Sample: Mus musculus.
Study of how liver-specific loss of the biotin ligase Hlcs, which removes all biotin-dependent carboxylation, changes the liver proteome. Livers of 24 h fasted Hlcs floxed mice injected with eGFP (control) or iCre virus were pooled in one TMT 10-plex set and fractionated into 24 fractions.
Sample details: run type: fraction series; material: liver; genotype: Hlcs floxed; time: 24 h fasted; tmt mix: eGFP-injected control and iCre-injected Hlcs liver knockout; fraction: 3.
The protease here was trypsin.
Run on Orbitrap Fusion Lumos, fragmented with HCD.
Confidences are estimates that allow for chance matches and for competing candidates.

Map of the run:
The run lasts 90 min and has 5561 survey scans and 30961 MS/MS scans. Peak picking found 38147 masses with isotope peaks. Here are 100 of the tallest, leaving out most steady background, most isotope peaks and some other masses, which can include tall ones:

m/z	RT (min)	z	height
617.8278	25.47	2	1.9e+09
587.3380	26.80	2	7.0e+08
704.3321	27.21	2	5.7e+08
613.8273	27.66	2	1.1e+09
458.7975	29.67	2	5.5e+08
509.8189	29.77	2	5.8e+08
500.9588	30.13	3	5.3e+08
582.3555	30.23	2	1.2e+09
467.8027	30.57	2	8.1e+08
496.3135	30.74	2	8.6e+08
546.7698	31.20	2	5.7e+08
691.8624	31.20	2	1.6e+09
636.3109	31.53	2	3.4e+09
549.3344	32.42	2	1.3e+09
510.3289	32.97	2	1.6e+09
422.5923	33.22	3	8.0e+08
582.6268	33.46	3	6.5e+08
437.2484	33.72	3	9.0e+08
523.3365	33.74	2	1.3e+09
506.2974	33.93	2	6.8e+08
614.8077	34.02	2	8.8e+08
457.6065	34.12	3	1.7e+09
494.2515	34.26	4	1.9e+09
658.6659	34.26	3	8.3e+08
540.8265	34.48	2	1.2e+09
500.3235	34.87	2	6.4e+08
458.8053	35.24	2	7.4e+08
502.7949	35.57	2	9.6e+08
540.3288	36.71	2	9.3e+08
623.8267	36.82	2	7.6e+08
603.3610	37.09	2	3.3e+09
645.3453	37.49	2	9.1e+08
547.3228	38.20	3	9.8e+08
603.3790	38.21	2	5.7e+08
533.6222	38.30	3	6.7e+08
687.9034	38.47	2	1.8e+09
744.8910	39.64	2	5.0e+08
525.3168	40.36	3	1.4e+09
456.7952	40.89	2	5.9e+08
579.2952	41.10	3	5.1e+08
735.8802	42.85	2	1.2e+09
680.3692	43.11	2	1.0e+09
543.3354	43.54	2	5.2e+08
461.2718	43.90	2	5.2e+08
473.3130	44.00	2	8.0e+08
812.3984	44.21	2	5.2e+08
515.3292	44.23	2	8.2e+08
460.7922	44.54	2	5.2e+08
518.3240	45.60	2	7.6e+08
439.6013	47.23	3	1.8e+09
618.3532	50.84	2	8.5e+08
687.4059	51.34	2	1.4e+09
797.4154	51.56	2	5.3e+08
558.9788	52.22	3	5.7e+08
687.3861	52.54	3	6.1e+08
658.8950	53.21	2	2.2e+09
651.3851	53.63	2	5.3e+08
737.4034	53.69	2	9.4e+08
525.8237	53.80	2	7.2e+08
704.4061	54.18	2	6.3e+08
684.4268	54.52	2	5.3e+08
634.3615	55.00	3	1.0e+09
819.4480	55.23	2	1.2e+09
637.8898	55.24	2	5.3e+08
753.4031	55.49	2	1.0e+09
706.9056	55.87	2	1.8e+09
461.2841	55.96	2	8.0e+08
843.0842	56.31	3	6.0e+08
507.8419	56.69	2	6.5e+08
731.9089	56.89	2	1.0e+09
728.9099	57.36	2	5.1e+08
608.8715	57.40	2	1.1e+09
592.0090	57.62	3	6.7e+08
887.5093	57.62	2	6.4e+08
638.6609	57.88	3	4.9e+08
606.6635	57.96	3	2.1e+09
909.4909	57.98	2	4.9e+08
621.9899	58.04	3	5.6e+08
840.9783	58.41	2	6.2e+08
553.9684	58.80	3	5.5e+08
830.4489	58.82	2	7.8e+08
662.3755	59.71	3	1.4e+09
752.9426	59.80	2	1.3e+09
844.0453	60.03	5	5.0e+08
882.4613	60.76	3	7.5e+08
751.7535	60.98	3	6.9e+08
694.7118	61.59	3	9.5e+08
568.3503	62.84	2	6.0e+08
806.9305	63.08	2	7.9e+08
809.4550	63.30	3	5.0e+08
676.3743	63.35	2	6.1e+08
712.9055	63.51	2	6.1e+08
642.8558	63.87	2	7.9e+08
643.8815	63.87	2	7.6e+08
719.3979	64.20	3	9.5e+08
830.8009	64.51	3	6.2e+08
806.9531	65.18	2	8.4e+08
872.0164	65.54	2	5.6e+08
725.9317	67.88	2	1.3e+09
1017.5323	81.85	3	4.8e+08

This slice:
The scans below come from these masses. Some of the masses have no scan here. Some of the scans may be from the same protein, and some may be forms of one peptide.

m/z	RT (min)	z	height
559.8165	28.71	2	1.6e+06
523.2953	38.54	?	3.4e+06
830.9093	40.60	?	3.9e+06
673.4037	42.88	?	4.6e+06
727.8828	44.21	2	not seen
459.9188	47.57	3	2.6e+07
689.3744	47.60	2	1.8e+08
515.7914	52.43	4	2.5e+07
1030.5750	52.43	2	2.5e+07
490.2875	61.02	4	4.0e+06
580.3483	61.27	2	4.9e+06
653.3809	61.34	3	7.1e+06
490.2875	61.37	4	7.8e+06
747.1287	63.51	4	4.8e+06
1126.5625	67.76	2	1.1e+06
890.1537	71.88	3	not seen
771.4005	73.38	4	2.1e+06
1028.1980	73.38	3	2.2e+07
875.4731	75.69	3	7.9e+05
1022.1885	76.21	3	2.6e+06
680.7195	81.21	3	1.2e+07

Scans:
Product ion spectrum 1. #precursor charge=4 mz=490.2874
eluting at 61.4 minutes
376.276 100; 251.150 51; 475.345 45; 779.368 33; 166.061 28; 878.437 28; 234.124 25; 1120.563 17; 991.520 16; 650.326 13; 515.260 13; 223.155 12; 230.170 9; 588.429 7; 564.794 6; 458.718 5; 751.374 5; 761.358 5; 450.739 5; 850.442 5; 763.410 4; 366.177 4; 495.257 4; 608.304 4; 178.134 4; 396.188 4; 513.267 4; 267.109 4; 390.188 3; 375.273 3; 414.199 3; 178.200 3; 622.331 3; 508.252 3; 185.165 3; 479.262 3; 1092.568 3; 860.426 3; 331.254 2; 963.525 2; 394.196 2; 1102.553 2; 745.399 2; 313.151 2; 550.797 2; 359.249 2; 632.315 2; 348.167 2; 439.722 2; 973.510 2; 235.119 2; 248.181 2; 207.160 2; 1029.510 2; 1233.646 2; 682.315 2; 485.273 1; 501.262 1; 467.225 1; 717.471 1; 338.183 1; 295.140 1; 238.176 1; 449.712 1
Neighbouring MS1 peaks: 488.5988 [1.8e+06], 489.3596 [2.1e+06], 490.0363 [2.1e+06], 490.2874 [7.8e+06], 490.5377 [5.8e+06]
Candidates, best first:
1) IHPSQTVHEVLELVK[TMT6plex] [confident]
Protein: N-fatty-acyl-amino acid synthase/hydrolase PM20D1 (Pm20d1, Q8C165)
Identified fragments: y_1 376.276, y_2 475.345, y_2(2+) 238.176, y_3 588.429, y_4 717.471, b_2 251.150, b_7 763.410, b_8(2+) 450.739, b_9 1029.510, b_9(2+) 515.260, b_10(2+) 564.794, y_1-NH3 359.249, b_7-H2O 745.399, a_2 223.155, int(HP) 235.119, int(HE) 267.109, int(PSQ-H2O) 295.140, int(PSQ) 313.151, int(TVH) 338.183, int(VHE-H2O) 348.167, int(VHE) 366.177, int(PSQT) 414.199, int(TVHE) 467.225, int(HEVL) 479.262, int(PSQTV) 513.267, int(PSQTVH) 650.326, cleaved tag 230.170

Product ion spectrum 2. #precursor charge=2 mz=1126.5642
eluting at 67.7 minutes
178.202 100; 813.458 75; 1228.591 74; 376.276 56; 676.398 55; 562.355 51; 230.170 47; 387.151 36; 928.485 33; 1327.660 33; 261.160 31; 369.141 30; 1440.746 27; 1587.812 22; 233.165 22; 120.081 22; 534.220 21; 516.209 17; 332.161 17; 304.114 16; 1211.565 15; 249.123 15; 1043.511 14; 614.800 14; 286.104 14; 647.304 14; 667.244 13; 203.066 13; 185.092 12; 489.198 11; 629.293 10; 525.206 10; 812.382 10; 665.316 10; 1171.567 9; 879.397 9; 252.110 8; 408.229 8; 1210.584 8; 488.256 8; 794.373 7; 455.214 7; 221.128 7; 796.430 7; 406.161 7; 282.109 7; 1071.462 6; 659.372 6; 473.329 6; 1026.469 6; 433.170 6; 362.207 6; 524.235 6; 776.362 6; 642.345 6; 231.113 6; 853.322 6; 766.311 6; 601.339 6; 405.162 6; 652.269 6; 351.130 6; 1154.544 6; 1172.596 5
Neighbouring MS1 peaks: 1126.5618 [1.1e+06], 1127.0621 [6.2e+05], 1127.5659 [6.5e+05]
Candidates, best first:
1) SDTTFLFLVGQDDHNWK[TMT6plex] [confident]
Protein: Acyl-coenzyme A thioesterase 2, mitochondrial (Acot2, Q9QYR9) (or a close relative)
Identified fragments: y_1 376.276, y_2 562.355, y_3 676.398, y_4 813.458, y_5 928.485, y_6 1043.511, y_7 1171.567, y_8 1228.591, y_8(2+) 614.800, y_9 1327.660, y_10 1440.746, y_11 1587.812, b_2 203.066, b_3 304.114, b_4 405.162, b_6 665.316, b_7 812.382, y_3-NH3 659.372, y_4-NH3 796.430, y_7-NH3 1154.544, y_8-H2O 1210.584, y_8-NH3 1211.565, b_3-H2O 286.104, b_4-H2O 387.151, b_5-H2O 534.220, b_6-H2O 647.304, b_7-H2O 794.373, int(TF-CO) 221.128, int(TF-H2O) 231.113, int(FL-CO) 233.165, int(TF) 249.123, int(HN) 252.110, int(FL) 261.160, int(TFL) 362.207, int(FLF) 408.229, Imm-F 120.081, cleaved tag 230.170

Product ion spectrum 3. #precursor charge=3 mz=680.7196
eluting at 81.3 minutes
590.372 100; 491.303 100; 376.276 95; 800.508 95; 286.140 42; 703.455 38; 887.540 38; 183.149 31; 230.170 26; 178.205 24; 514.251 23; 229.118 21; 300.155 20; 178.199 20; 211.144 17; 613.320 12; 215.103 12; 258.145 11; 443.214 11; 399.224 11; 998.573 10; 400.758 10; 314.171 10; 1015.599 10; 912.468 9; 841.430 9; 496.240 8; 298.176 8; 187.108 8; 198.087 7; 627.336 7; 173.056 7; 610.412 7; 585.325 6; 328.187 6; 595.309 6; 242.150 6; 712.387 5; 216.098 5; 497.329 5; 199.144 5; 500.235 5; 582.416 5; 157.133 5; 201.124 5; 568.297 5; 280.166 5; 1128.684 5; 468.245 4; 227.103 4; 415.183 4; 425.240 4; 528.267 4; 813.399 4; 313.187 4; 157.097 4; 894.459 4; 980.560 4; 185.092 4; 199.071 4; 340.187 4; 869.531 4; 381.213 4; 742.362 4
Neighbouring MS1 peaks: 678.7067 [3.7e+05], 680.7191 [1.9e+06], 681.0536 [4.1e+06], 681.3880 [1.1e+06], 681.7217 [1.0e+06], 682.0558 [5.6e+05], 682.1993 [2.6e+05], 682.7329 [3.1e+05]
Candidates, best first:
1) DGLLDVVEALQSPLVDK[TMT6plex] [confident]
Protein: Acyl-coenzyme A thioesterase 2, mitochondrial (Acot2, Q9QYR9)
Identified fragments: y_1 376.276, y_2 491.303, y_3 590.372, y_4 703.455, y_5 800.508, y_5(2+) 400.758, y_6 887.540, y_7 1015.599, y_8 1128.684, b_2 173.056, b_3 286.140, b_4 399.224, b_5 514.251, b_6 613.320, b_7 712.387, b_8 841.430, b_9 912.468, y_6-H2O 869.531, y_7-NH3 998.573, b_4-H2O 381.213, b_5-H2O 496.240, b_6-H2O 595.309, b_9-H2O 894.459, a_3 258.145, a_6 585.325, int(SP-CO) 157.097, int(PL-CO) 183.149, int(SP) 185.092, int(DV-CO) 187.108, int(QS-H2O) 198.087, int(VV) 199.144, int(LD-CO) 201.124, int(PL) 211.144, int(DV) 215.103, int(QS) 216.098, int(LD) 229.118, int(LQ) 242.150, int(SPL-H2O) 280.166, int(SPL) 298.176, int(VEA) 300.155, int(ALQ) 313.187, int(DVV) 314.171, int(LDV) 328.187, int(PLVD) 425.240, int(DVVE) 443.214, cleaved tag 230.170

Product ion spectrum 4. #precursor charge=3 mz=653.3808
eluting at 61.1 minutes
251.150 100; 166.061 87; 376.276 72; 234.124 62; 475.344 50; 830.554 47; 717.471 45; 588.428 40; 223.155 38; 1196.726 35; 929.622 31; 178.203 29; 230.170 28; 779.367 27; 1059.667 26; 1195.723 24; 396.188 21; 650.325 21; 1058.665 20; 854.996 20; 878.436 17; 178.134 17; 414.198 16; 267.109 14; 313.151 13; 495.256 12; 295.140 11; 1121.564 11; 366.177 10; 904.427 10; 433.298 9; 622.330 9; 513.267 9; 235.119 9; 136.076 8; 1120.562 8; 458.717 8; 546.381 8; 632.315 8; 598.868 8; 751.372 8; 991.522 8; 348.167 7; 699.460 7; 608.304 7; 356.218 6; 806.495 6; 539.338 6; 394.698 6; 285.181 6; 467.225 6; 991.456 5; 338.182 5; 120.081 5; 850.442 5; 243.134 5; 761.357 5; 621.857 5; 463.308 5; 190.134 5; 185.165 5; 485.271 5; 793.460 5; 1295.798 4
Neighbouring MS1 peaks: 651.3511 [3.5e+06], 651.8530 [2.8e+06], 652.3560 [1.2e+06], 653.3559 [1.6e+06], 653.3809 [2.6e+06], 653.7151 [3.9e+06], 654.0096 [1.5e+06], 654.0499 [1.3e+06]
Same neutral mass as scan 1, at another charge and at about the same time. Recurring here: scan 1's b_2, y_1, y_2, y_3 and y_4.
Candidates, best first:
1) IHPSQTVHEVLELVK[TMT6plex] [confident]
Protein: N-fatty-acyl-amino acid synthase/hydrolase PM20D1 (Pm20d1, Q8C165)
Identified fragments: y_1 376.276, y_2 475.344, y_3 588.428, y_4 717.471, y_5 830.554, y_6 929.622, y_7 1058.665, y_8 1195.723, b_2 251.150, y_4-H2O 699.460, a_2 223.155, int(HP) 235.119, int(LE) 243.134, int(HE) 267.109, int(PSQ-H2O) 295.140, int(PSQ) 313.151, int(TVH) 338.182, int(VHE-H2O) 348.167, int(LEL) 356.218, int(VHE) 366.177, int(PSQT) 414.198, int(TVHE) 467.225, int(PSQTV) 513.267, int(PSQTVH) 650.325, cleaved tag 230.170, y_7 iso1 1059.667, y_8 iso1 1196.726

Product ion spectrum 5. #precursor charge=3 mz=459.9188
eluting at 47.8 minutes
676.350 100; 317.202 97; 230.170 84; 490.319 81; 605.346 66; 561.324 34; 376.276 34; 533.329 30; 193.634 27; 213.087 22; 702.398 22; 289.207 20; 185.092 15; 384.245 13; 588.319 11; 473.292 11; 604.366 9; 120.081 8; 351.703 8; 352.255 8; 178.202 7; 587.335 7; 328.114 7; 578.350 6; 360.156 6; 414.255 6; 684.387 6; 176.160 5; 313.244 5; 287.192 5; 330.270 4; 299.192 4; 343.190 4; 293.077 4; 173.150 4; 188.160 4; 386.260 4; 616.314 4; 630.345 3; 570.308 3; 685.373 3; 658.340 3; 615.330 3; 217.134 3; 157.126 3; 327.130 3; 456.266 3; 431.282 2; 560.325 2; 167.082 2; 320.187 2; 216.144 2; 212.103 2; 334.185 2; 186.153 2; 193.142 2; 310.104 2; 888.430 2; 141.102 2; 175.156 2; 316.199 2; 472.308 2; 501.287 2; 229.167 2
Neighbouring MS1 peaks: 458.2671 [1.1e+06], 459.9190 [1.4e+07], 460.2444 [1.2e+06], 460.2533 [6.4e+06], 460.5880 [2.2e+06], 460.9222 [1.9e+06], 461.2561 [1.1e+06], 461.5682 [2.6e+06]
Candidates, best first:
1) [TMT6plex]-SPFDPDNK[TMT6plex] [confident]
Protein: Sarcosine dehydrogenase, mitochondrial (Sardh, Q99LB7)
Identified fragments: y_1 376.276, y_2 490.319, y_3 605.346, y_4 702.398, y_4(2+) 351.703, b_1 317.202, b_2 414.255, b_3 561.324, b_4 676.350, b_6 888.430, y_2-H2O 472.308, y_2-NH3 473.292, y_3-H2O 587.335, y_3-NH3 588.319, y_4-H2O 684.387, y_4-NH3 685.373, y_4-NH3(2+) 343.190, b_4-H2O 658.340, a_1 289.207, a_2 386.260, a_3 533.329, int(DP-CO) 185.092, int(DP) 213.087, int(PDN) 327.130, int(DPD) 328.114, int(PFD) 360.156, Imm-F 120.081, cleaved tag 230.170

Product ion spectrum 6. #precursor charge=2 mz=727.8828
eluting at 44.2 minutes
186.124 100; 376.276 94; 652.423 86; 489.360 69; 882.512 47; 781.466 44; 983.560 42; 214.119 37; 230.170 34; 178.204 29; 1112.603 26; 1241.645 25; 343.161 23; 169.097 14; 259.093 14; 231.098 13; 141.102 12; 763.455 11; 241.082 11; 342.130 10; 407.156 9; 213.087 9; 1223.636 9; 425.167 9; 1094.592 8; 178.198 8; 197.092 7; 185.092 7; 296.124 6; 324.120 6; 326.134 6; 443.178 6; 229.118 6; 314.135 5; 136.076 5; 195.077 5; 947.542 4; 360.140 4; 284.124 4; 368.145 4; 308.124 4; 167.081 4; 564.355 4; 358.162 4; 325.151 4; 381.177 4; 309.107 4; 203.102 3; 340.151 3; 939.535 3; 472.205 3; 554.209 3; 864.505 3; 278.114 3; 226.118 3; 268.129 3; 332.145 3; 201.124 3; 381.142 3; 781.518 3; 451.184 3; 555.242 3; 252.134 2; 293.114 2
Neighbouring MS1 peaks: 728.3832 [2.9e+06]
Candidates, best first:
1) NVEETTEYLK[TMT6plex] [confident]
Protein: Utrophin (Utrn, E9Q6R7)
Identified fragments: y_1 376.276, y_2 489.360, y_3 652.423, y_4 781.466, y_5 882.512, y_6 983.560, y_7 1112.603, y_8 1241.645, b_2 214.119, b_3 343.161, b_4 472.205, y_4-H2O 763.455, y_5-H2O 864.505, y_7-H2O 1094.592, y_8-H2O 1223.636, b_2-NH3 197.092, b_3-H2O 325.151, b_3-NH3 326.134, b_5-H2O 555.242, a_2 186.124, int(TT-H2O) 185.092, int(VE-CO) 201.124, int(TT) 203.102, int(ET-H2O) 213.087, int(VE) 229.118, int(ET) 231.098, int(EE-H2O) 241.082, int(EE) 259.093, int(EY) 293.114, int(ETT-H2O) 314.135, int(ETT) 332.145, int(VEE-H2O) 340.151, int(EET-H2O) 342.130, int(VEE) 358.162, int(EET) 360.140, Imm-Y 136.076, cleaved tag 230.170

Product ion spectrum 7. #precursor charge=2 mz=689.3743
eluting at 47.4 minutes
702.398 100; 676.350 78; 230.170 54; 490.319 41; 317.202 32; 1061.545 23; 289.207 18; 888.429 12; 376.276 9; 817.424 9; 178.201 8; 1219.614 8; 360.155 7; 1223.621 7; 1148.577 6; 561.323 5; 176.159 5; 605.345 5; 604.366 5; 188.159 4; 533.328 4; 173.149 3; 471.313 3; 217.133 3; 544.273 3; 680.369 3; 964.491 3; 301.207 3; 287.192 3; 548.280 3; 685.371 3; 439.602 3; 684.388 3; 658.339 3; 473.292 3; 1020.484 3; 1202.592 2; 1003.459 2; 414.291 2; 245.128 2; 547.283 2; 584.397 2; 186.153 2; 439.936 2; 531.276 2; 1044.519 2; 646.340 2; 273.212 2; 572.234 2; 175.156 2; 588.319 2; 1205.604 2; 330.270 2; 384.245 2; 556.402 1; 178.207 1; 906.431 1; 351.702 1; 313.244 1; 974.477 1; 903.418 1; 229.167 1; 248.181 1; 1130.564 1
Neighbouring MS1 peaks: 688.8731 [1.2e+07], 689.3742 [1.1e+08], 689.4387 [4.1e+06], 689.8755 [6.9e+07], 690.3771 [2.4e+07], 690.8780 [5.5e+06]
Same neutral mass as scan 5, in a different charge state and at about the same time. The peaks in common include that scan's b_3, b_4, b_6, y_1, y_2, y_3, y_4 and y_4(2+).
Candidates, best first:
1) [TMT6plex]-SPFDPDNK[TMT6plex] [confident]
Protein: Sarcosine dehydrogenase, mitochondrial (Sardh, Q99LB7)
Identified fragments: y_1 376.276, y_2 490.319, y_3 605.345, y_4 702.398, y_4(2+) 351.702, y_5 817.424, y_6 964.491, y_7 1061.545, y_7(2+) 531.276, b_1 317.202, b_3 561.323, b_4 676.350, b_6 888.429, y_2-NH3 473.292, y_3-NH3 588.319, y_4-H2O 684.388, y_4-NH3 685.371, y_7-NH3 1044.519, b_4-H2O 658.339, a_1 289.207, a_3 533.328, p-H2O(2+) 680.369, int(PF-CO) 217.133, int(PF) 245.128, int(PFD) 360.155, int(PFDPD) 572.234, cleaved tag 230.170

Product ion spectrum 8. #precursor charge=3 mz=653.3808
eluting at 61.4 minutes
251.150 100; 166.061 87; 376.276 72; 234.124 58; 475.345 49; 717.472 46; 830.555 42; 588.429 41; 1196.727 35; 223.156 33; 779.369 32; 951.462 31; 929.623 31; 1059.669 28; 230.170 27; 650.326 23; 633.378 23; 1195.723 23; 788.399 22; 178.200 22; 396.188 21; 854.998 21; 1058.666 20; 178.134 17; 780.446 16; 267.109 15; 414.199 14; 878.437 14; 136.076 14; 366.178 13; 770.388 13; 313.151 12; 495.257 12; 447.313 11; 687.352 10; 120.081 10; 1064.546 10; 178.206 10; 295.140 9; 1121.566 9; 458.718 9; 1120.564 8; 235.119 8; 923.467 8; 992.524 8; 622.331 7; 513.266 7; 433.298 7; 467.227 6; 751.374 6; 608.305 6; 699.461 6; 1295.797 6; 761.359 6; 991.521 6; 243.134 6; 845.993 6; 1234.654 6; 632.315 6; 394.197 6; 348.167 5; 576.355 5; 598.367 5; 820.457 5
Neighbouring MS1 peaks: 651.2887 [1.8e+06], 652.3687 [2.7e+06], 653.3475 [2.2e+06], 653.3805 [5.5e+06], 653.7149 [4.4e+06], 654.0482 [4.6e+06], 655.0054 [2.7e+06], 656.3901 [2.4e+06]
The same precursor as scan 4 and at about the same time. Recurring here: that scan's y_1, y_2, y_3, y_4, y_5, y_6, y_7 and y_8.
Candidates, best first:
1) IHPSQTVHEVLELVK[TMT6plex] [confident]
Protein: N-fatty-acyl-amino acid synthase/hydrolase PM20D1 (Pm20d1, Q8C165)
Identified fragments: y_1 376.276, y_2 475.345, y_3 588.429, y_4 717.472, y_5 830.555, y_6 929.623, y_7 1058.666, y_8 1195.723, y_8(2+) 598.367, b_2 251.150, y_4-H2O 699.461, a_2 223.156, int(PSQ-H2O) 295.140, int(PSQ) 313.151, int(VHE-H2O) 348.167, int(VHE) 366.178, int(PSQT) 414.199, int(TVHE) 467.227, int(PSQTV) 513.266, int(PSQTVH) 650.326, cleaved tag 230.170

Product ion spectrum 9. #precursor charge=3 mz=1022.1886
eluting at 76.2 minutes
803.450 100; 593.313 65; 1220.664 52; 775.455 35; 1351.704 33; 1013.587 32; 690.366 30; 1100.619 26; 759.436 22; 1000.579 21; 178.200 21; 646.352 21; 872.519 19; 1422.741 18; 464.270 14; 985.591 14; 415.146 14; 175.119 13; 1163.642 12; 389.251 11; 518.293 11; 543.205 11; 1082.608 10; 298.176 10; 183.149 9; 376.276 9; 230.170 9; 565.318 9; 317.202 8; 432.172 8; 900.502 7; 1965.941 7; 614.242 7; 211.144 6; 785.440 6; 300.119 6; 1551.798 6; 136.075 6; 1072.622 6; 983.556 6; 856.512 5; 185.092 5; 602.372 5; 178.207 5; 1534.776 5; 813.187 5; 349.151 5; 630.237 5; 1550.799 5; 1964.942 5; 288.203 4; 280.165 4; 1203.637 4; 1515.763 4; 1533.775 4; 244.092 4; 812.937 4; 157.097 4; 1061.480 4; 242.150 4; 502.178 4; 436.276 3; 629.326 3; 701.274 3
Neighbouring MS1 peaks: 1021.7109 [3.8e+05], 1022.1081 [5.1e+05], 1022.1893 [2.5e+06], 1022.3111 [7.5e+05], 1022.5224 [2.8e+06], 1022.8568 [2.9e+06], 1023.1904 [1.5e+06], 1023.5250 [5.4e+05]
Candidates, best first:
1) [TMT6plex]-SFEPLPISPSDDQAMGYQLLQETIR [confident]
Protein: N-fatty-acyl-amino acid synthase/hydrolase PM20D1 (Pm20d1, Q8C165)
Identified fragments: y_1 175.119, y_2 288.203, y_3 389.251, y_4 518.293, y_5 646.352, y_6 759.436, y_7 872.519, y_8 1000.579, y_9 1163.642, y_10 1220.664, y_11 1351.704, y_12 1422.741, y_13 1550.799, y_17 1964.942, b_1 317.202, b_2 464.270, b_3 593.313, b_4 690.366, b_5 803.450, b_6 900.502, b_7 1013.587, b_8 1100.619, y_5-NH3 629.326, y_8-NH3 983.556, y_10-NH3 1203.637, y_13-NH3 1533.775, b_5-H2O 785.440, b_8-H2O 1082.608, a_2 436.276, a_3 565.318, a_5 775.455, a_7 985.591, a_8 1072.622, int(SP-CO) 157.097, int(PL-CO) 183.149, int(SP) 185.092, int(PL) 211.144, int(QL) 242.150, int(DQ) 244.092, int(PIS-H2O) 280.165, int(PIS) 298.176, int(PSD) 300.119, int(GYQ) 349.151, int(PSDD) 415.146, int(PSDDQ) 543.205, int(PSDDQA) 614.242, Imm-Y 136.075, cleaved tag 230.170, y_13-NH3 iso1 1534.776, y_13 iso1 1551.798, y_17 iso1 1965.941

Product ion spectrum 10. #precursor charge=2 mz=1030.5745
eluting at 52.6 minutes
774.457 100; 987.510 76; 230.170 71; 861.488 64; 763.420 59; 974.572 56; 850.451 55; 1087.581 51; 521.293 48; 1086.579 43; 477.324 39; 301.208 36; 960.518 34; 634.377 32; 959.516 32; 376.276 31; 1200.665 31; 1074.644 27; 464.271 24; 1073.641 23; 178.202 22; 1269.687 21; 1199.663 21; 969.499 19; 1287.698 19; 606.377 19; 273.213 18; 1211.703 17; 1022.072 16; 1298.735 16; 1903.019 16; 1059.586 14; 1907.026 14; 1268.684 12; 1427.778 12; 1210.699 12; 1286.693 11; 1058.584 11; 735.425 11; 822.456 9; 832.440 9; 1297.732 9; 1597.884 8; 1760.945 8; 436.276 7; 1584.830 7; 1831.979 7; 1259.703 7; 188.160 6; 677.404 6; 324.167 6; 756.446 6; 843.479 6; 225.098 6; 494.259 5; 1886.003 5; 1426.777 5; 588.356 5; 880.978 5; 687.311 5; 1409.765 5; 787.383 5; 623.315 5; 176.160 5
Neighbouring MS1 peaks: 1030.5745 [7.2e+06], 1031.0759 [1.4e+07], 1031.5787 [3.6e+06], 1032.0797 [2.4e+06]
Candidates, best first:
1) [TMT6plex]-AYGIESHVLSPAETK[TMT6plex] [confident]
Protein: Sarcosine dehydrogenase, mitochondrial (Sardh, Q99LB7)
Identified fragments: y_1 376.276, y_2 477.324, y_4 677.404, y_5 774.457, y_6 861.488, y_7 974.572, y_8 1073.641, y_9 1210.699, y_10 1297.732, y_11 1426.777, b_1 301.208, b_2 464.271, b_3 521.293, b_4 634.377, b_5 763.420, b_6 850.451, b_7 987.510, b_7(2+) 494.259, b_8 1086.579, b_9 1199.663, b_10 1286.693, y_3-H2O 588.356, y_5-H2O 756.446, y_6-H2O 843.479, b_6-H2O 832.440, b_7-H2O 969.499, b_10-H2O 1268.684, a_1 273.213, a_2 436.276, a_4 606.377, a_5 735.425, a_6 822.456, a_7 959.516, a_8 1058.584, p-NH3(2+) 1022.072, int(SH) 225.098, int(SHV) 324.167, cleaved tag 230.170, a_7 iso1 960.518, a_8 iso1 1059.586, y_8 iso1 1074.644, b_8 iso1 1087.581, b_9 iso1 1200.665, y_9 iso1 1211.703

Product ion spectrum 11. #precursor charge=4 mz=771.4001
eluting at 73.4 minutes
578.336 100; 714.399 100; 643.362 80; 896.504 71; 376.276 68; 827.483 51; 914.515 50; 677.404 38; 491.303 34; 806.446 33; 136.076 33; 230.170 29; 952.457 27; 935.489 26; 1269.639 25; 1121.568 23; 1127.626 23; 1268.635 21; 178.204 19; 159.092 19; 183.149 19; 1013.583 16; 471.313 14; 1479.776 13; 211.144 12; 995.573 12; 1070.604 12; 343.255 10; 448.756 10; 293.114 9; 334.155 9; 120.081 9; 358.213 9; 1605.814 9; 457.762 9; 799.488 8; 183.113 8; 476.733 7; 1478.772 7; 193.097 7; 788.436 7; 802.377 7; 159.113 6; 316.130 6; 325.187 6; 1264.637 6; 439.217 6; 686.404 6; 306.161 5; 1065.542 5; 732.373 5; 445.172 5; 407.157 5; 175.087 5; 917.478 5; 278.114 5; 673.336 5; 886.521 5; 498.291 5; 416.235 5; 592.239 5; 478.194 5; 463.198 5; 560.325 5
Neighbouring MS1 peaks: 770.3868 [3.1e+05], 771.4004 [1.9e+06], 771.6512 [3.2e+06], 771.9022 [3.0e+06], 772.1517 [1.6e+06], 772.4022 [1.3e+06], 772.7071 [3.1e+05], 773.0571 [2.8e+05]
Candidates, best first:
1) [TMT6plex]-LQGDALSVGGYEANPIFWEEVSDK[TMT6plex] [confident]
Protein: Sarcosine dehydrogenase, mitochondrial (Sardh, Q99LB7)
Identified fragments: y_1 376.276, y_2 491.303, y_3 578.336, y_4 677.404, y_5 806.446, y_6 935.489, y_7 1121.568, y_8 1268.635, y_10 1478.772, b_1 343.255, b_2 471.313, b_4 643.362, b_5 714.399, b_6 827.483, b_7 914.515, b_8 1013.583, b_9 1070.604, b_10 1127.626, y_3-H2O 560.325, y_5-H2O 788.436, y_6-H2O 917.478, b_7-H2O 896.504, b_8-H2O 995.573, a_5 686.404, a_6 799.488, a_7 886.521, int(PI-CO) 183.149, int(PI) 211.144, int(GGY) 278.114, int(YE) 293.114, int(FW-CO) 306.161, int(WE) 316.130, int(NPI) 325.187, int(FW) 334.155, int(PIF) 358.213, int(GGYE) 407.157, int(WEE) 445.172, int(FWE) 463.198, int(YEAN) 478.194, int(FWEE) 592.239, int(PIFWE) 673.336, int(PIFWEE) 802.377, Imm-F 120.081, Imm-Y 136.076, Imm-W 159.092, cleaved tag 230.170, y_8 iso1 1269.639, y_10 iso1 1479.776

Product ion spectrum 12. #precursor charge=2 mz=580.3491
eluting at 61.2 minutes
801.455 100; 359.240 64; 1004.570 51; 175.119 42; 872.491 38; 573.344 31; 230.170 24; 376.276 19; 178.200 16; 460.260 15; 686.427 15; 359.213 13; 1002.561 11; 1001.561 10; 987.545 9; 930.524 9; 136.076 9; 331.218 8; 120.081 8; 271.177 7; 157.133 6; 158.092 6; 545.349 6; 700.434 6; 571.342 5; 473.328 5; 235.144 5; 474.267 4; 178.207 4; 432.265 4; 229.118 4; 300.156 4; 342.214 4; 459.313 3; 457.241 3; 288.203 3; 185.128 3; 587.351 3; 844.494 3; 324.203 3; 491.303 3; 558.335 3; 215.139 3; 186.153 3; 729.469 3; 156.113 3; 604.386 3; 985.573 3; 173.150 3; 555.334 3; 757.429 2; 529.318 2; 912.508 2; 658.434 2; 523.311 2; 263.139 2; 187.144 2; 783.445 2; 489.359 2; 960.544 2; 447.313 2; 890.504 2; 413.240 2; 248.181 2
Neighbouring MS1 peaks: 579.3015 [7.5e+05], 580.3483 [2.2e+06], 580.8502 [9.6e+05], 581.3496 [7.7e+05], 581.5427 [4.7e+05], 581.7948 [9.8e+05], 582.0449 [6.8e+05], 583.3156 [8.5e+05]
Candidates, best first:
1) [TMT6plex]-ETLLDAIR [confident]
Protein: Collagen alpha-1(XIV) chain (Col14a1, Q80X19)
Identified fragments: y_1 175.119, y_2 288.203, y_3 359.240, y_4 474.267, y_5 587.351, y_6 700.434, b_1 359.213, b_2 460.260, b_3 573.344, b_4 686.427, b_5 801.455, b_6 872.491, b_7 985.573, y_1-NH3 158.092, y_2-NH3 271.177, y_3-NH3 342.214, y_4-NH3 457.241, b_3-H2O 555.334, b_5-H2O 783.445, a_1 331.218, a_2 432.265, a_3 545.349, a_4 658.434, a_6 844.494, p-H2O(2+) 571.342, int(AI-CO) 157.133, int(AI) 185.128, int(TL-CO) 187.144, int(TL) 215.139, int(LD) 229.118, int(LDA) 300.156, int(LLDA) 413.240, cleaved tag 230.170

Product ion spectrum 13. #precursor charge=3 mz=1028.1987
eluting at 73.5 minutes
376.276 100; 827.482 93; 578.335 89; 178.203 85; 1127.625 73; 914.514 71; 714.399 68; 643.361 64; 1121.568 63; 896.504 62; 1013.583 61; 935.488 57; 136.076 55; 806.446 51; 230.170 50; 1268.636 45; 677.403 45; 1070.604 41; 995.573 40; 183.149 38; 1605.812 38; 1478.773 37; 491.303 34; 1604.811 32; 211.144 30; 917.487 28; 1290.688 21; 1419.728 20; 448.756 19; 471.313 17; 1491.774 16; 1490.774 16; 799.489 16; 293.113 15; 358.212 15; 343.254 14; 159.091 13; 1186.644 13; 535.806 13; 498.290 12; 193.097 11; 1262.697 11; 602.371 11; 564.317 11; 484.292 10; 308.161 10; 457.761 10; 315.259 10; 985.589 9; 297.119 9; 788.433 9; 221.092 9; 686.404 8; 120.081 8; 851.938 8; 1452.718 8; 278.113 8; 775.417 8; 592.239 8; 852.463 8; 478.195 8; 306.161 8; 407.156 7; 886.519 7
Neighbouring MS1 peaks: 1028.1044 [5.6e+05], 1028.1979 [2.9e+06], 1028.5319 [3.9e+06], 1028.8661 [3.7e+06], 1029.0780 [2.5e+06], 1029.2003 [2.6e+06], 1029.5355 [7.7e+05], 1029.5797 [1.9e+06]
The same neutral mass as scan 11, at another charge and at about the same time. Recurring here: that scan's y_2, y_3, y_4, y_5, y_6, y_7, y_8 and y_10.
Candidates, best first:
1) [TMT6plex]-LQGDALSVGGYEANPIFWEEVSDK[TMT6plex] [confident]
Protein: Sarcosine dehydrogenase, mitochondrial (Sardh, Q99LB7)
Identified fragments: y_1 376.276, y_2 491.303, y_3 578.335, y_4 677.403, y_5 806.446, y_6 935.488, y_7 1121.568, y_8 1268.636, y_10 1478.773, b_1 343.254, b_2 471.313, b_4 643.361, b_5 714.399, b_6 827.482, b_7 914.514, b_8 1013.583, b_9 1070.604, b_10 1127.625, b_11 1290.688, b_12 1419.728, b_13 1490.774, b_14 1604.811, y_5-H2O 788.433, b_7-H2O 896.504, b_8-H2O 995.573, a_1 315.259, a_5 686.404, a_6 799.489, a_7 886.519, a_8 985.589, a_11 1262.697, int(PI-CO) 183.149, int(GY-CO) 193.097, int(PI) 211.144, int(GY) 221.092, int(GGY) 278.113, int(YE) 293.113, int(PIF) 358.212, int(GGYE) 407.156, int(YEAN) 478.195, int(FWEE) 592.239, Imm-F 120.081, Imm-Y 136.076, Imm-W 159.091, cleaved tag 230.170, b_13 iso1 1491.774, b_14 iso1 1605.812

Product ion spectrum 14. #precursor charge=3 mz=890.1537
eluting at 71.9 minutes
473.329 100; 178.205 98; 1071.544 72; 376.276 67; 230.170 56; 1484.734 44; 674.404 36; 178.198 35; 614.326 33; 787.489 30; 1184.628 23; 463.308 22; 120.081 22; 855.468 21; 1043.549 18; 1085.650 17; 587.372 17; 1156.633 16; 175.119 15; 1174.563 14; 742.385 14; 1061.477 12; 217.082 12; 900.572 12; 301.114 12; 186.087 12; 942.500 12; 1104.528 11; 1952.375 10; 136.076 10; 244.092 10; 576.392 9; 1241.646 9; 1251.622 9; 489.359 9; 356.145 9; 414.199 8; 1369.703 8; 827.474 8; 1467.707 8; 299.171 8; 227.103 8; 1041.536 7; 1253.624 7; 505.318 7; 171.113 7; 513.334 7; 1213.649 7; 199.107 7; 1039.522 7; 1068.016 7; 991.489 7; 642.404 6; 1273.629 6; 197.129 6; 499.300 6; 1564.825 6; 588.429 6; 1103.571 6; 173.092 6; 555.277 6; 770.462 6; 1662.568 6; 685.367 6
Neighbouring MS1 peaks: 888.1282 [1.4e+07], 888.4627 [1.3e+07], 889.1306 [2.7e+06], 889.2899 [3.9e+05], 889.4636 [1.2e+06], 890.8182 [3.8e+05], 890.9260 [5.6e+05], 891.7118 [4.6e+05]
Candidates, best first:
1) RQTLDQLSEIGQDVGQLLSNPK[TMT6plex] [confident]
Protein: Utrophin (Utrn, E9Q6R7)
Identified fragments: y_1 376.276, y_2 473.329, y_3 587.372, y_4 674.404, y_5 787.489, y_6 900.572, y_8 1085.650, b_4 499.300, b_5 614.326, b_6 742.385, b_7 855.468, b_8 942.500, b_9 1071.544, b_10 1184.628, b_11 1241.646, b_12 1369.703, b_13 1484.734, y_5-NH3 770.462, b_13-NH3 1467.707, a_7 827.474, a_9 1043.549, a_10 1156.633, a_11 1213.649, int(IG) 171.113, int(GQ) 186.087, int(SE) 217.082, int(DQ) 244.092, int(IGQ) 299.171, int(GQD) 301.114, int(IGQD) 414.199, cleaved tag 230.170

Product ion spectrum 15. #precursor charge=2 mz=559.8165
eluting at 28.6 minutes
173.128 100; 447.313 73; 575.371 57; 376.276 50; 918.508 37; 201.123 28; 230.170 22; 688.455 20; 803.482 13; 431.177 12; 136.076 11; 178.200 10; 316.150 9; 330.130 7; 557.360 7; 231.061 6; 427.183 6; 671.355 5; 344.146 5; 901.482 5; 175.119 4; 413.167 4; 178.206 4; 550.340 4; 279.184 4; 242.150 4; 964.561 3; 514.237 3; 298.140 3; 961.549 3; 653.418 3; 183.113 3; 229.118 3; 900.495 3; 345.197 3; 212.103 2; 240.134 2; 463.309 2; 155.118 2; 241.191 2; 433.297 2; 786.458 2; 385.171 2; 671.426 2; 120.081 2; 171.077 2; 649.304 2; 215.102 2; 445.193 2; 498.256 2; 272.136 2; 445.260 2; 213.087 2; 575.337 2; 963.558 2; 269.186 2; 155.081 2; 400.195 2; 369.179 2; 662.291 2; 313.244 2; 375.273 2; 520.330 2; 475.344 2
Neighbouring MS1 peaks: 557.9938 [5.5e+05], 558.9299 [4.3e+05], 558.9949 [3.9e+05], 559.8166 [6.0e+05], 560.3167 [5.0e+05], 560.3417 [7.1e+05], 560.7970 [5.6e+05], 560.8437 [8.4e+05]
Candidates, best first:
1) TVDDLQAK[TMT6plex] [confident]
Protein: SH3 domain-binding protein 5 (Sh3bp5, Q9Z131)
Identified fragments: y_1 376.276, y_2 447.313, y_3 575.371, y_4 688.455, y_5 803.482, y_6 918.508, b_2 201.123, b_3 316.150, b_4 431.177, y_3-H2O 557.360, y_4-NH3 671.426, y_5-NH3 786.458, y_6-H2O 900.495, y_6-NH3 901.482, b_2-H2O 183.113, b_3-H2O 298.140, b_4-H2O 413.167, a_2 173.128, int(VD) 215.102, int(DL) 229.118, int(DD) 231.061, int(LQ) 242.150, int(VDD) 330.130, int(DDL) 344.146, cleaved tag 230.170

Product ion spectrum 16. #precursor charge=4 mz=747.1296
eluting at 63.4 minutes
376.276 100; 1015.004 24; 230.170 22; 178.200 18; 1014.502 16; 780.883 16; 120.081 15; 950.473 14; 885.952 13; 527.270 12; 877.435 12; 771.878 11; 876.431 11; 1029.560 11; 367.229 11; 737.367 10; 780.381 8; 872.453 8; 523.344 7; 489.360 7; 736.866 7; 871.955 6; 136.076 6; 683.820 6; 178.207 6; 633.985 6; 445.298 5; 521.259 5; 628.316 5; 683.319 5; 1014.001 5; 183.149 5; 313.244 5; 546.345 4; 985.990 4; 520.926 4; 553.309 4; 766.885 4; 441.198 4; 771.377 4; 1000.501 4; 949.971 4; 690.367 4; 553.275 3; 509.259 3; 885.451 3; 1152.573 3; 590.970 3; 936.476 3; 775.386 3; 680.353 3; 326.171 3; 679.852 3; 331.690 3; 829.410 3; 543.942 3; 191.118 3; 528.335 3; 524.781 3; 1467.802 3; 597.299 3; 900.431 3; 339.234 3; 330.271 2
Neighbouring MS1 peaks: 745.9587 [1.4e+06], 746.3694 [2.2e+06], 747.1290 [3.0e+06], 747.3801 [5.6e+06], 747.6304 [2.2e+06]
Candidates, best first:
1) [TMT6plex]-HWHADLRPDDSPLEAGLAFTC[Trioxidation]K[TMT6plex] [probable]
Protein: Sarcosine dehydrogenase, mitochondrial (Sardh, Q99LB7)
Identified fragments: y_1 376.276, y_2 527.270, y_3 628.316, y_4 775.386, b_1 367.229, b_2 553.309, b_3 690.367, b_5 876.431, b_10(2+) 736.866, b_11(2+) 780.381, b_13(2+) 885.451, b_14(2+) 949.971, b_16(2+) 1014.001, y_2-H2O 509.259, b_11-H2O(2+) 771.377, a_1 339.234, Imm-F 120.081, cleaved tag 230.170, b_10(2+) iso1 737.367, b_5 iso1 877.435

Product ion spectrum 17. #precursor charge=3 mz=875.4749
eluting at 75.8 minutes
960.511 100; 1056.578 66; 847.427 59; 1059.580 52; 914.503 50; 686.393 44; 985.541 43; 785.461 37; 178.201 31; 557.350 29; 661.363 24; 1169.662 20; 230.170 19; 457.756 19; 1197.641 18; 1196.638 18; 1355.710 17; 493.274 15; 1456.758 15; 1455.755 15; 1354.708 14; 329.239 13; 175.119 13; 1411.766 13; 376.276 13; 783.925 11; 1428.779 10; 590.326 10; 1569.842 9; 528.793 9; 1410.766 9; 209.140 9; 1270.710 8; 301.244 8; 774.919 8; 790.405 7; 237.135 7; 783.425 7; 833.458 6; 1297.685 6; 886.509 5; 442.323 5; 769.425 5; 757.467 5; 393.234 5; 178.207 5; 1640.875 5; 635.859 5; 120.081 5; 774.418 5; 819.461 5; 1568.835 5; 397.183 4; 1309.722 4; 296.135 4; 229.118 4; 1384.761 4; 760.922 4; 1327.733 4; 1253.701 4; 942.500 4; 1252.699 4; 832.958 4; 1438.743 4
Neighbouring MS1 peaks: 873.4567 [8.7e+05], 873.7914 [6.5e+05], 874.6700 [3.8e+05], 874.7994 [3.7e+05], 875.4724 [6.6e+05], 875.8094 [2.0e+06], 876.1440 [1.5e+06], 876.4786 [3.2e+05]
Candidates, best first:
1) [TMT6plex]-VLDEVEAALTGTHVLGEAGTSVAR [confident]
Protein: Apolipoprotein L 9b (Apol9b, Q8C7I4)
Identified fragments: y_1 175.119, y_6 590.326, y_7 661.363, y_8 790.405, y_9 847.427, y_10 960.511, y_11 1059.580, y_12 1196.638, y_13 1297.685, y_14 1354.708, y_15 1455.755, y_16 1568.835, b_1 329.239, b_2 442.323, b_3 557.350, b_4 686.393, b_5 785.461, b_6 914.503, b_7 985.541, b_8 1056.578, b_9 1169.662, b_10 1270.710, b_11 1327.733, b_12 1428.779, b_13(2+) 783.425, b_14(2+) 832.958, y_10-H2O 942.500, b_10-H2O 1252.699, b_11-H2O 1309.722, b_12-H2O 1410.766, b_13-H2O(2+) 774.418, a_1 301.244, a_5 757.467, a_6 886.509, int(HV-CO) 209.140, int(LD) 229.118, int(HV) 237.135, int(GTH) 296.135, int(TGTH) 397.183, cleaved tag 230.170, b_13-H2O(2+) iso1 774.919, b_13(2+) iso1 783.925, b_14(2+) iso1 833.458, y_12 iso1 1197.641, b_10-H2O iso1 1253.701, y_14 iso1 1355.710, b_12-H2O iso1 1411.766, y_15 iso1 1456.758

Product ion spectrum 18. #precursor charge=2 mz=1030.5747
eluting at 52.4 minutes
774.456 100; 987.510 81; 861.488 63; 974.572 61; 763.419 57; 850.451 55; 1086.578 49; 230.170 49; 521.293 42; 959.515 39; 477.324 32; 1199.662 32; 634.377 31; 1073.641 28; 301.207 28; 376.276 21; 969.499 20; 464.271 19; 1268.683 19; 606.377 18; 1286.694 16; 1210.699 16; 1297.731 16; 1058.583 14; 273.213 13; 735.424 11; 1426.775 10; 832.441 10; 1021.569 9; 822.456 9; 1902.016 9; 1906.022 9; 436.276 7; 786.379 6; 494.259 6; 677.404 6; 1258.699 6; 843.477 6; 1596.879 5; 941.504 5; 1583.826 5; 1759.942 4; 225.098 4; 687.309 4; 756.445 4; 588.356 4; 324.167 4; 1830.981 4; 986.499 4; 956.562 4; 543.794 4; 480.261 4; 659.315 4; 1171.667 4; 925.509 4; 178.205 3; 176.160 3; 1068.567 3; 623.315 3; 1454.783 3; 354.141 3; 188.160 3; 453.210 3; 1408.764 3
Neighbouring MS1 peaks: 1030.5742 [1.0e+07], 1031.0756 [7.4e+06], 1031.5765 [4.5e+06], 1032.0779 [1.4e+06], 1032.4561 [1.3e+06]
Same precursor as scan 10 and at about the same time. Shared peaks include scan 10's y_4, y_5, y_6, y_7, y_8, y_9, y_10 and y_11.
Candidates, best first:
1) [TMT6plex]-AYGIESHVLSPAETK[TMT6plex] [confident]
Protein: Sarcosine dehydrogenase, mitochondrial (Sardh, Q99LB7)
Identified fragments: y_1 376.276, y_2 477.324, y_4 677.404, y_5 774.456, y_6 861.488, y_7 974.572, y_8 1073.641, y_9 1210.699, y_10 1297.731, y_11 1426.775, y_13 1596.879, y_14 1759.942, b_1 301.207, b_2 464.271, b_3 521.293, b_4 634.377, b_5 763.419, b_6 850.451, b_7 987.510, b_7(2+) 494.259, b_8 1086.578, b_8(2+) 543.794, b_9 1199.662, b_10 1286.694, b_12 1454.783, b_13 1583.826, y_3-H2O 588.356, y_5-H2O 756.445, y_6-H2O 843.477, y_7-H2O 956.562, y_11-H2O 1408.764, b_6-H2O 832.441, b_7-H2O 969.499, b_8-H2O 1068.567, b_10-H2O 1268.683, a_1 273.213, a_2 436.276, a_5 735.424, a_6 822.456, a_7 959.515, a_8 1058.583, a_9 1171.667, a_10 1258.699, p-H2O(2+) 1021.569, int(SH) 225.098, int(SHV) 324.167, int(ESH) 354.141, int(ESHV) 453.210, cleaved tag 230.170

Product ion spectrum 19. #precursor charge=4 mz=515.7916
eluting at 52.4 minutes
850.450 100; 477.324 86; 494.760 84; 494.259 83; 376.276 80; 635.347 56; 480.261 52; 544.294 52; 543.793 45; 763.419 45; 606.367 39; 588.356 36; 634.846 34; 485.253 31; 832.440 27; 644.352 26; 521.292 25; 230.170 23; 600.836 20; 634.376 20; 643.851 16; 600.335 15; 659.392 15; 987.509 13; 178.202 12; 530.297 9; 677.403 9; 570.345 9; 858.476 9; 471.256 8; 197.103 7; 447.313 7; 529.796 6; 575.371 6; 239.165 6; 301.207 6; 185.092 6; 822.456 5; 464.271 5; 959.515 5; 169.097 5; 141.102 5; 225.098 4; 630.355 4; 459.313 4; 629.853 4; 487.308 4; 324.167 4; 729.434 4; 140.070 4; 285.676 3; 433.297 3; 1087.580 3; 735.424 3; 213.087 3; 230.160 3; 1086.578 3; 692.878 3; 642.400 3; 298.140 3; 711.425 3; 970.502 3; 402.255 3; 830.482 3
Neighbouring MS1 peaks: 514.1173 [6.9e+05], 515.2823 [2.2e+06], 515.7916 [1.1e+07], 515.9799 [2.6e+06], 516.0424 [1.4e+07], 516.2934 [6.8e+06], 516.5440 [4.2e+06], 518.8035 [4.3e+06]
The same neutral mass as scan 18, in a different charge state and at about the same time. The peaks in common include scan 18's b_6, b_7, b_7(2+), b_8, b_8(2+), y_1, y_2 and y_4.
Candidates, best first:
1) [TMT6plex]-AYGIESHVLSPAETK[TMT6plex] [confident]
Protein: Sarcosine dehydrogenase, mitochondrial (Sardh, Q99LB7)
Identified fragments: y_1 376.276, y_2 477.324, y_2(2+) 239.165, y_3 606.367, y_4 677.403, b_1 301.207, b_2 464.271, b_3 521.292, b_4 634.376, b_5 763.419, b_6 850.450, b_7 987.509, b_7(2+) 494.259, b_8 1086.578, b_8(2+) 543.793, b_9(2+) 600.335, b_10(2+) 643.851, y_2-H2O 459.313, y_2-H2O(2+) 230.160, y_3-H2O 588.356, y_4-H2O 659.392, b_6-H2O 832.440, b_7-H2O(2+) 485.253, b_10-H2O(2+) 634.846, a_5 735.424, a_6 822.456, a_7 959.515, int(PA-CO) 141.102, int(PA) 169.097, int(SP) 185.092, int(SH-CO) 197.103, int(SH) 225.098, int(PAE) 298.140, int(SHV) 324.167, cleaved tag 230.170, b_7(2+) iso1 494.760, b_8(2+) iso1 544.294, b_9(2+) iso1 600.836, b_8 iso1 1087.580
Probable co-eluting peptide: [TMT6plex]-VIEASEIQAK[TMT6plex], charge 3, m/z 515.98; its peaks: y_2 447.313, y_3 575.371, b_4 642.400, b_5 729.434, b_6 858.476

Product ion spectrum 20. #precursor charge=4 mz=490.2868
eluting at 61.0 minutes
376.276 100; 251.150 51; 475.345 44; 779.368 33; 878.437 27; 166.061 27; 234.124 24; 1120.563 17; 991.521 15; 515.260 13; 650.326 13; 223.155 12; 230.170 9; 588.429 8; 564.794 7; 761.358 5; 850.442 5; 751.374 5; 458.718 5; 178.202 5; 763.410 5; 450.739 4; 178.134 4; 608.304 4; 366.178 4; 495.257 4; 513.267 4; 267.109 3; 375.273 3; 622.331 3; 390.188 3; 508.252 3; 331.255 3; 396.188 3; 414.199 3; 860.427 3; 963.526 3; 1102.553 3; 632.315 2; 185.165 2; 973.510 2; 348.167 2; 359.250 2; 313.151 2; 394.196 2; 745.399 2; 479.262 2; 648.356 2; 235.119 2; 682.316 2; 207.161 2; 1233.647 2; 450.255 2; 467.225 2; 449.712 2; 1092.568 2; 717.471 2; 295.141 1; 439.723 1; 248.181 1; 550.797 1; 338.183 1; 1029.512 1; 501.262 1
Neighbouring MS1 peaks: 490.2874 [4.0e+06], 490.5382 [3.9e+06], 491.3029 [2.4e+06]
The same precursor as scan 1 and at about the same time. Shared peaks include scan 1's b_8(2+), b_9, b_9(2+), b_10(2+), y_1, y_2, y_3 and y_4.
Candidates, best first:
1) IHPSQTVHEVLELVK[TMT6plex] [confident]
Protein: N-fatty-acyl-amino acid synthase/hydrolase PM20D1 (Pm20d1, Q8C165)
Identified fragments: y_1 376.276, y_2 475.345, y_3 588.429, y_4 717.471, b_2 251.150, b_7 763.410, b_8(2+) 450.739, b_9 1029.512, b_9(2+) 515.260, b_10(2+) 564.794, y_1-NH3 359.250, b_7-H2O 745.399, a_2 223.155, int(HP) 235.119, int(HE) 267.109, int(PSQ-H2O) 295.141, int(PSQ) 313.151, int(TVH) 338.183, int(VHE-H2O) 348.167, int(VHE) 366.178, int(PSQT) 414.199, int(TVHE) 467.225, int(HEVL) 479.262, int(PSQTV) 513.267, int(PSQTVH) 650.326, cleaved tag 230.170

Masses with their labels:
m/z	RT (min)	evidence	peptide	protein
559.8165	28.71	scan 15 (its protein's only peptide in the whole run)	TVDDLQAK[TMT6plex]	Sh3bp5 (rests on one peptide)
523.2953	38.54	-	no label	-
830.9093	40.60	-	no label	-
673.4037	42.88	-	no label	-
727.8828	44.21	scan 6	NVEETTEYLK[TMT6plex]	Utrn
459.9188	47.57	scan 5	[TMT6plex]-SPFDPDNK[TMT6plex]	Sardh
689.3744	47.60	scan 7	[TMT6plex]-SPFDPDNK[TMT6plex]	Sardh
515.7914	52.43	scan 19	[TMT6plex]-AYGIESHVLSPAETK[TMT6plex]	Sardh
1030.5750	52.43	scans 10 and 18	[TMT6plex]-AYGIESHVLSPAETK[TMT6plex]	Sardh
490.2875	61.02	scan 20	IHPSQTVHEVLELVK[TMT6plex]	Pm20d1
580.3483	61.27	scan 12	[TMT6plex]-ETLLDAIR	Col14a1
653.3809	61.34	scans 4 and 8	IHPSQTVHEVLELVK[TMT6plex]	Pm20d1
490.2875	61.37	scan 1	IHPSQTVHEVLELVK[TMT6plex]	Pm20d1
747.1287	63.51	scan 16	[TMT6plex]-HWHADLRPDDSPLEAGLAFTC[Trioxidation]K[TMT6plex]	Sardh
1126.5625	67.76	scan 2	SDTTFLFLVGQDDHNWK[TMT6plex]	Acot2 (or a close relative)
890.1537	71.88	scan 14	RQTLDQLSEIGQDVGQLLSNPK[TMT6plex]	Utrn
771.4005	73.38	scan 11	[TMT6plex]-LQGDALSVGGYEANPIFWEEVSDK[TMT6plex]	Sardh
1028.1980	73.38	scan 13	[TMT6plex]-LQGDALSVGGYEANPIFWEEVSDK[TMT6plex]	Sardh
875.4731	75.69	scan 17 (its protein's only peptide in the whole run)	[TMT6plex]-VLDEVEAALTGTHVLGEAGTSVAR	Apol9b (rests on one peptide)
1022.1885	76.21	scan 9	[TMT6plex]-SFEPLPISPSDDQAMGYQLLQETIR	Pm20d1
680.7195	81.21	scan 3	DGLLDVVEALQSPLVDK[TMT6plex]	Acot2

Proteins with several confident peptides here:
- Scans 1, 4, 8, 9 and 20: 2 peptides of N-fatty-acyl-amino acid synthase/hydrolase PM20D1 (Pm20d1, Q8C165). These scans cover residues 365-379 and 394-418 of its 503 residues.
- Scans 2 and 3: 2 peptides of Acyl-coenzyme A thioesterase 2, mitochondrial (Acot2, Q9QYR9). These scans cover residues 328-344 and 353-369 of its 453 residues. 1 of the peptides could also come from a close relative.
- Scans 5, 7, 10, 11, 13, 16, 18 and 19: 4 peptides of Sarcosine dehydrogenase, mitochondrial (Sardh, Q99LB7). These scans cover residues 175-189, 322-345, 780-801 and 906-913 of its 919 residues.
- Scans 6 and 14: 2 peptides of Utrophin (Utrn, E9Q6R7). These scans cover residues 584-605 and 2410-2419 of its 3430 residues.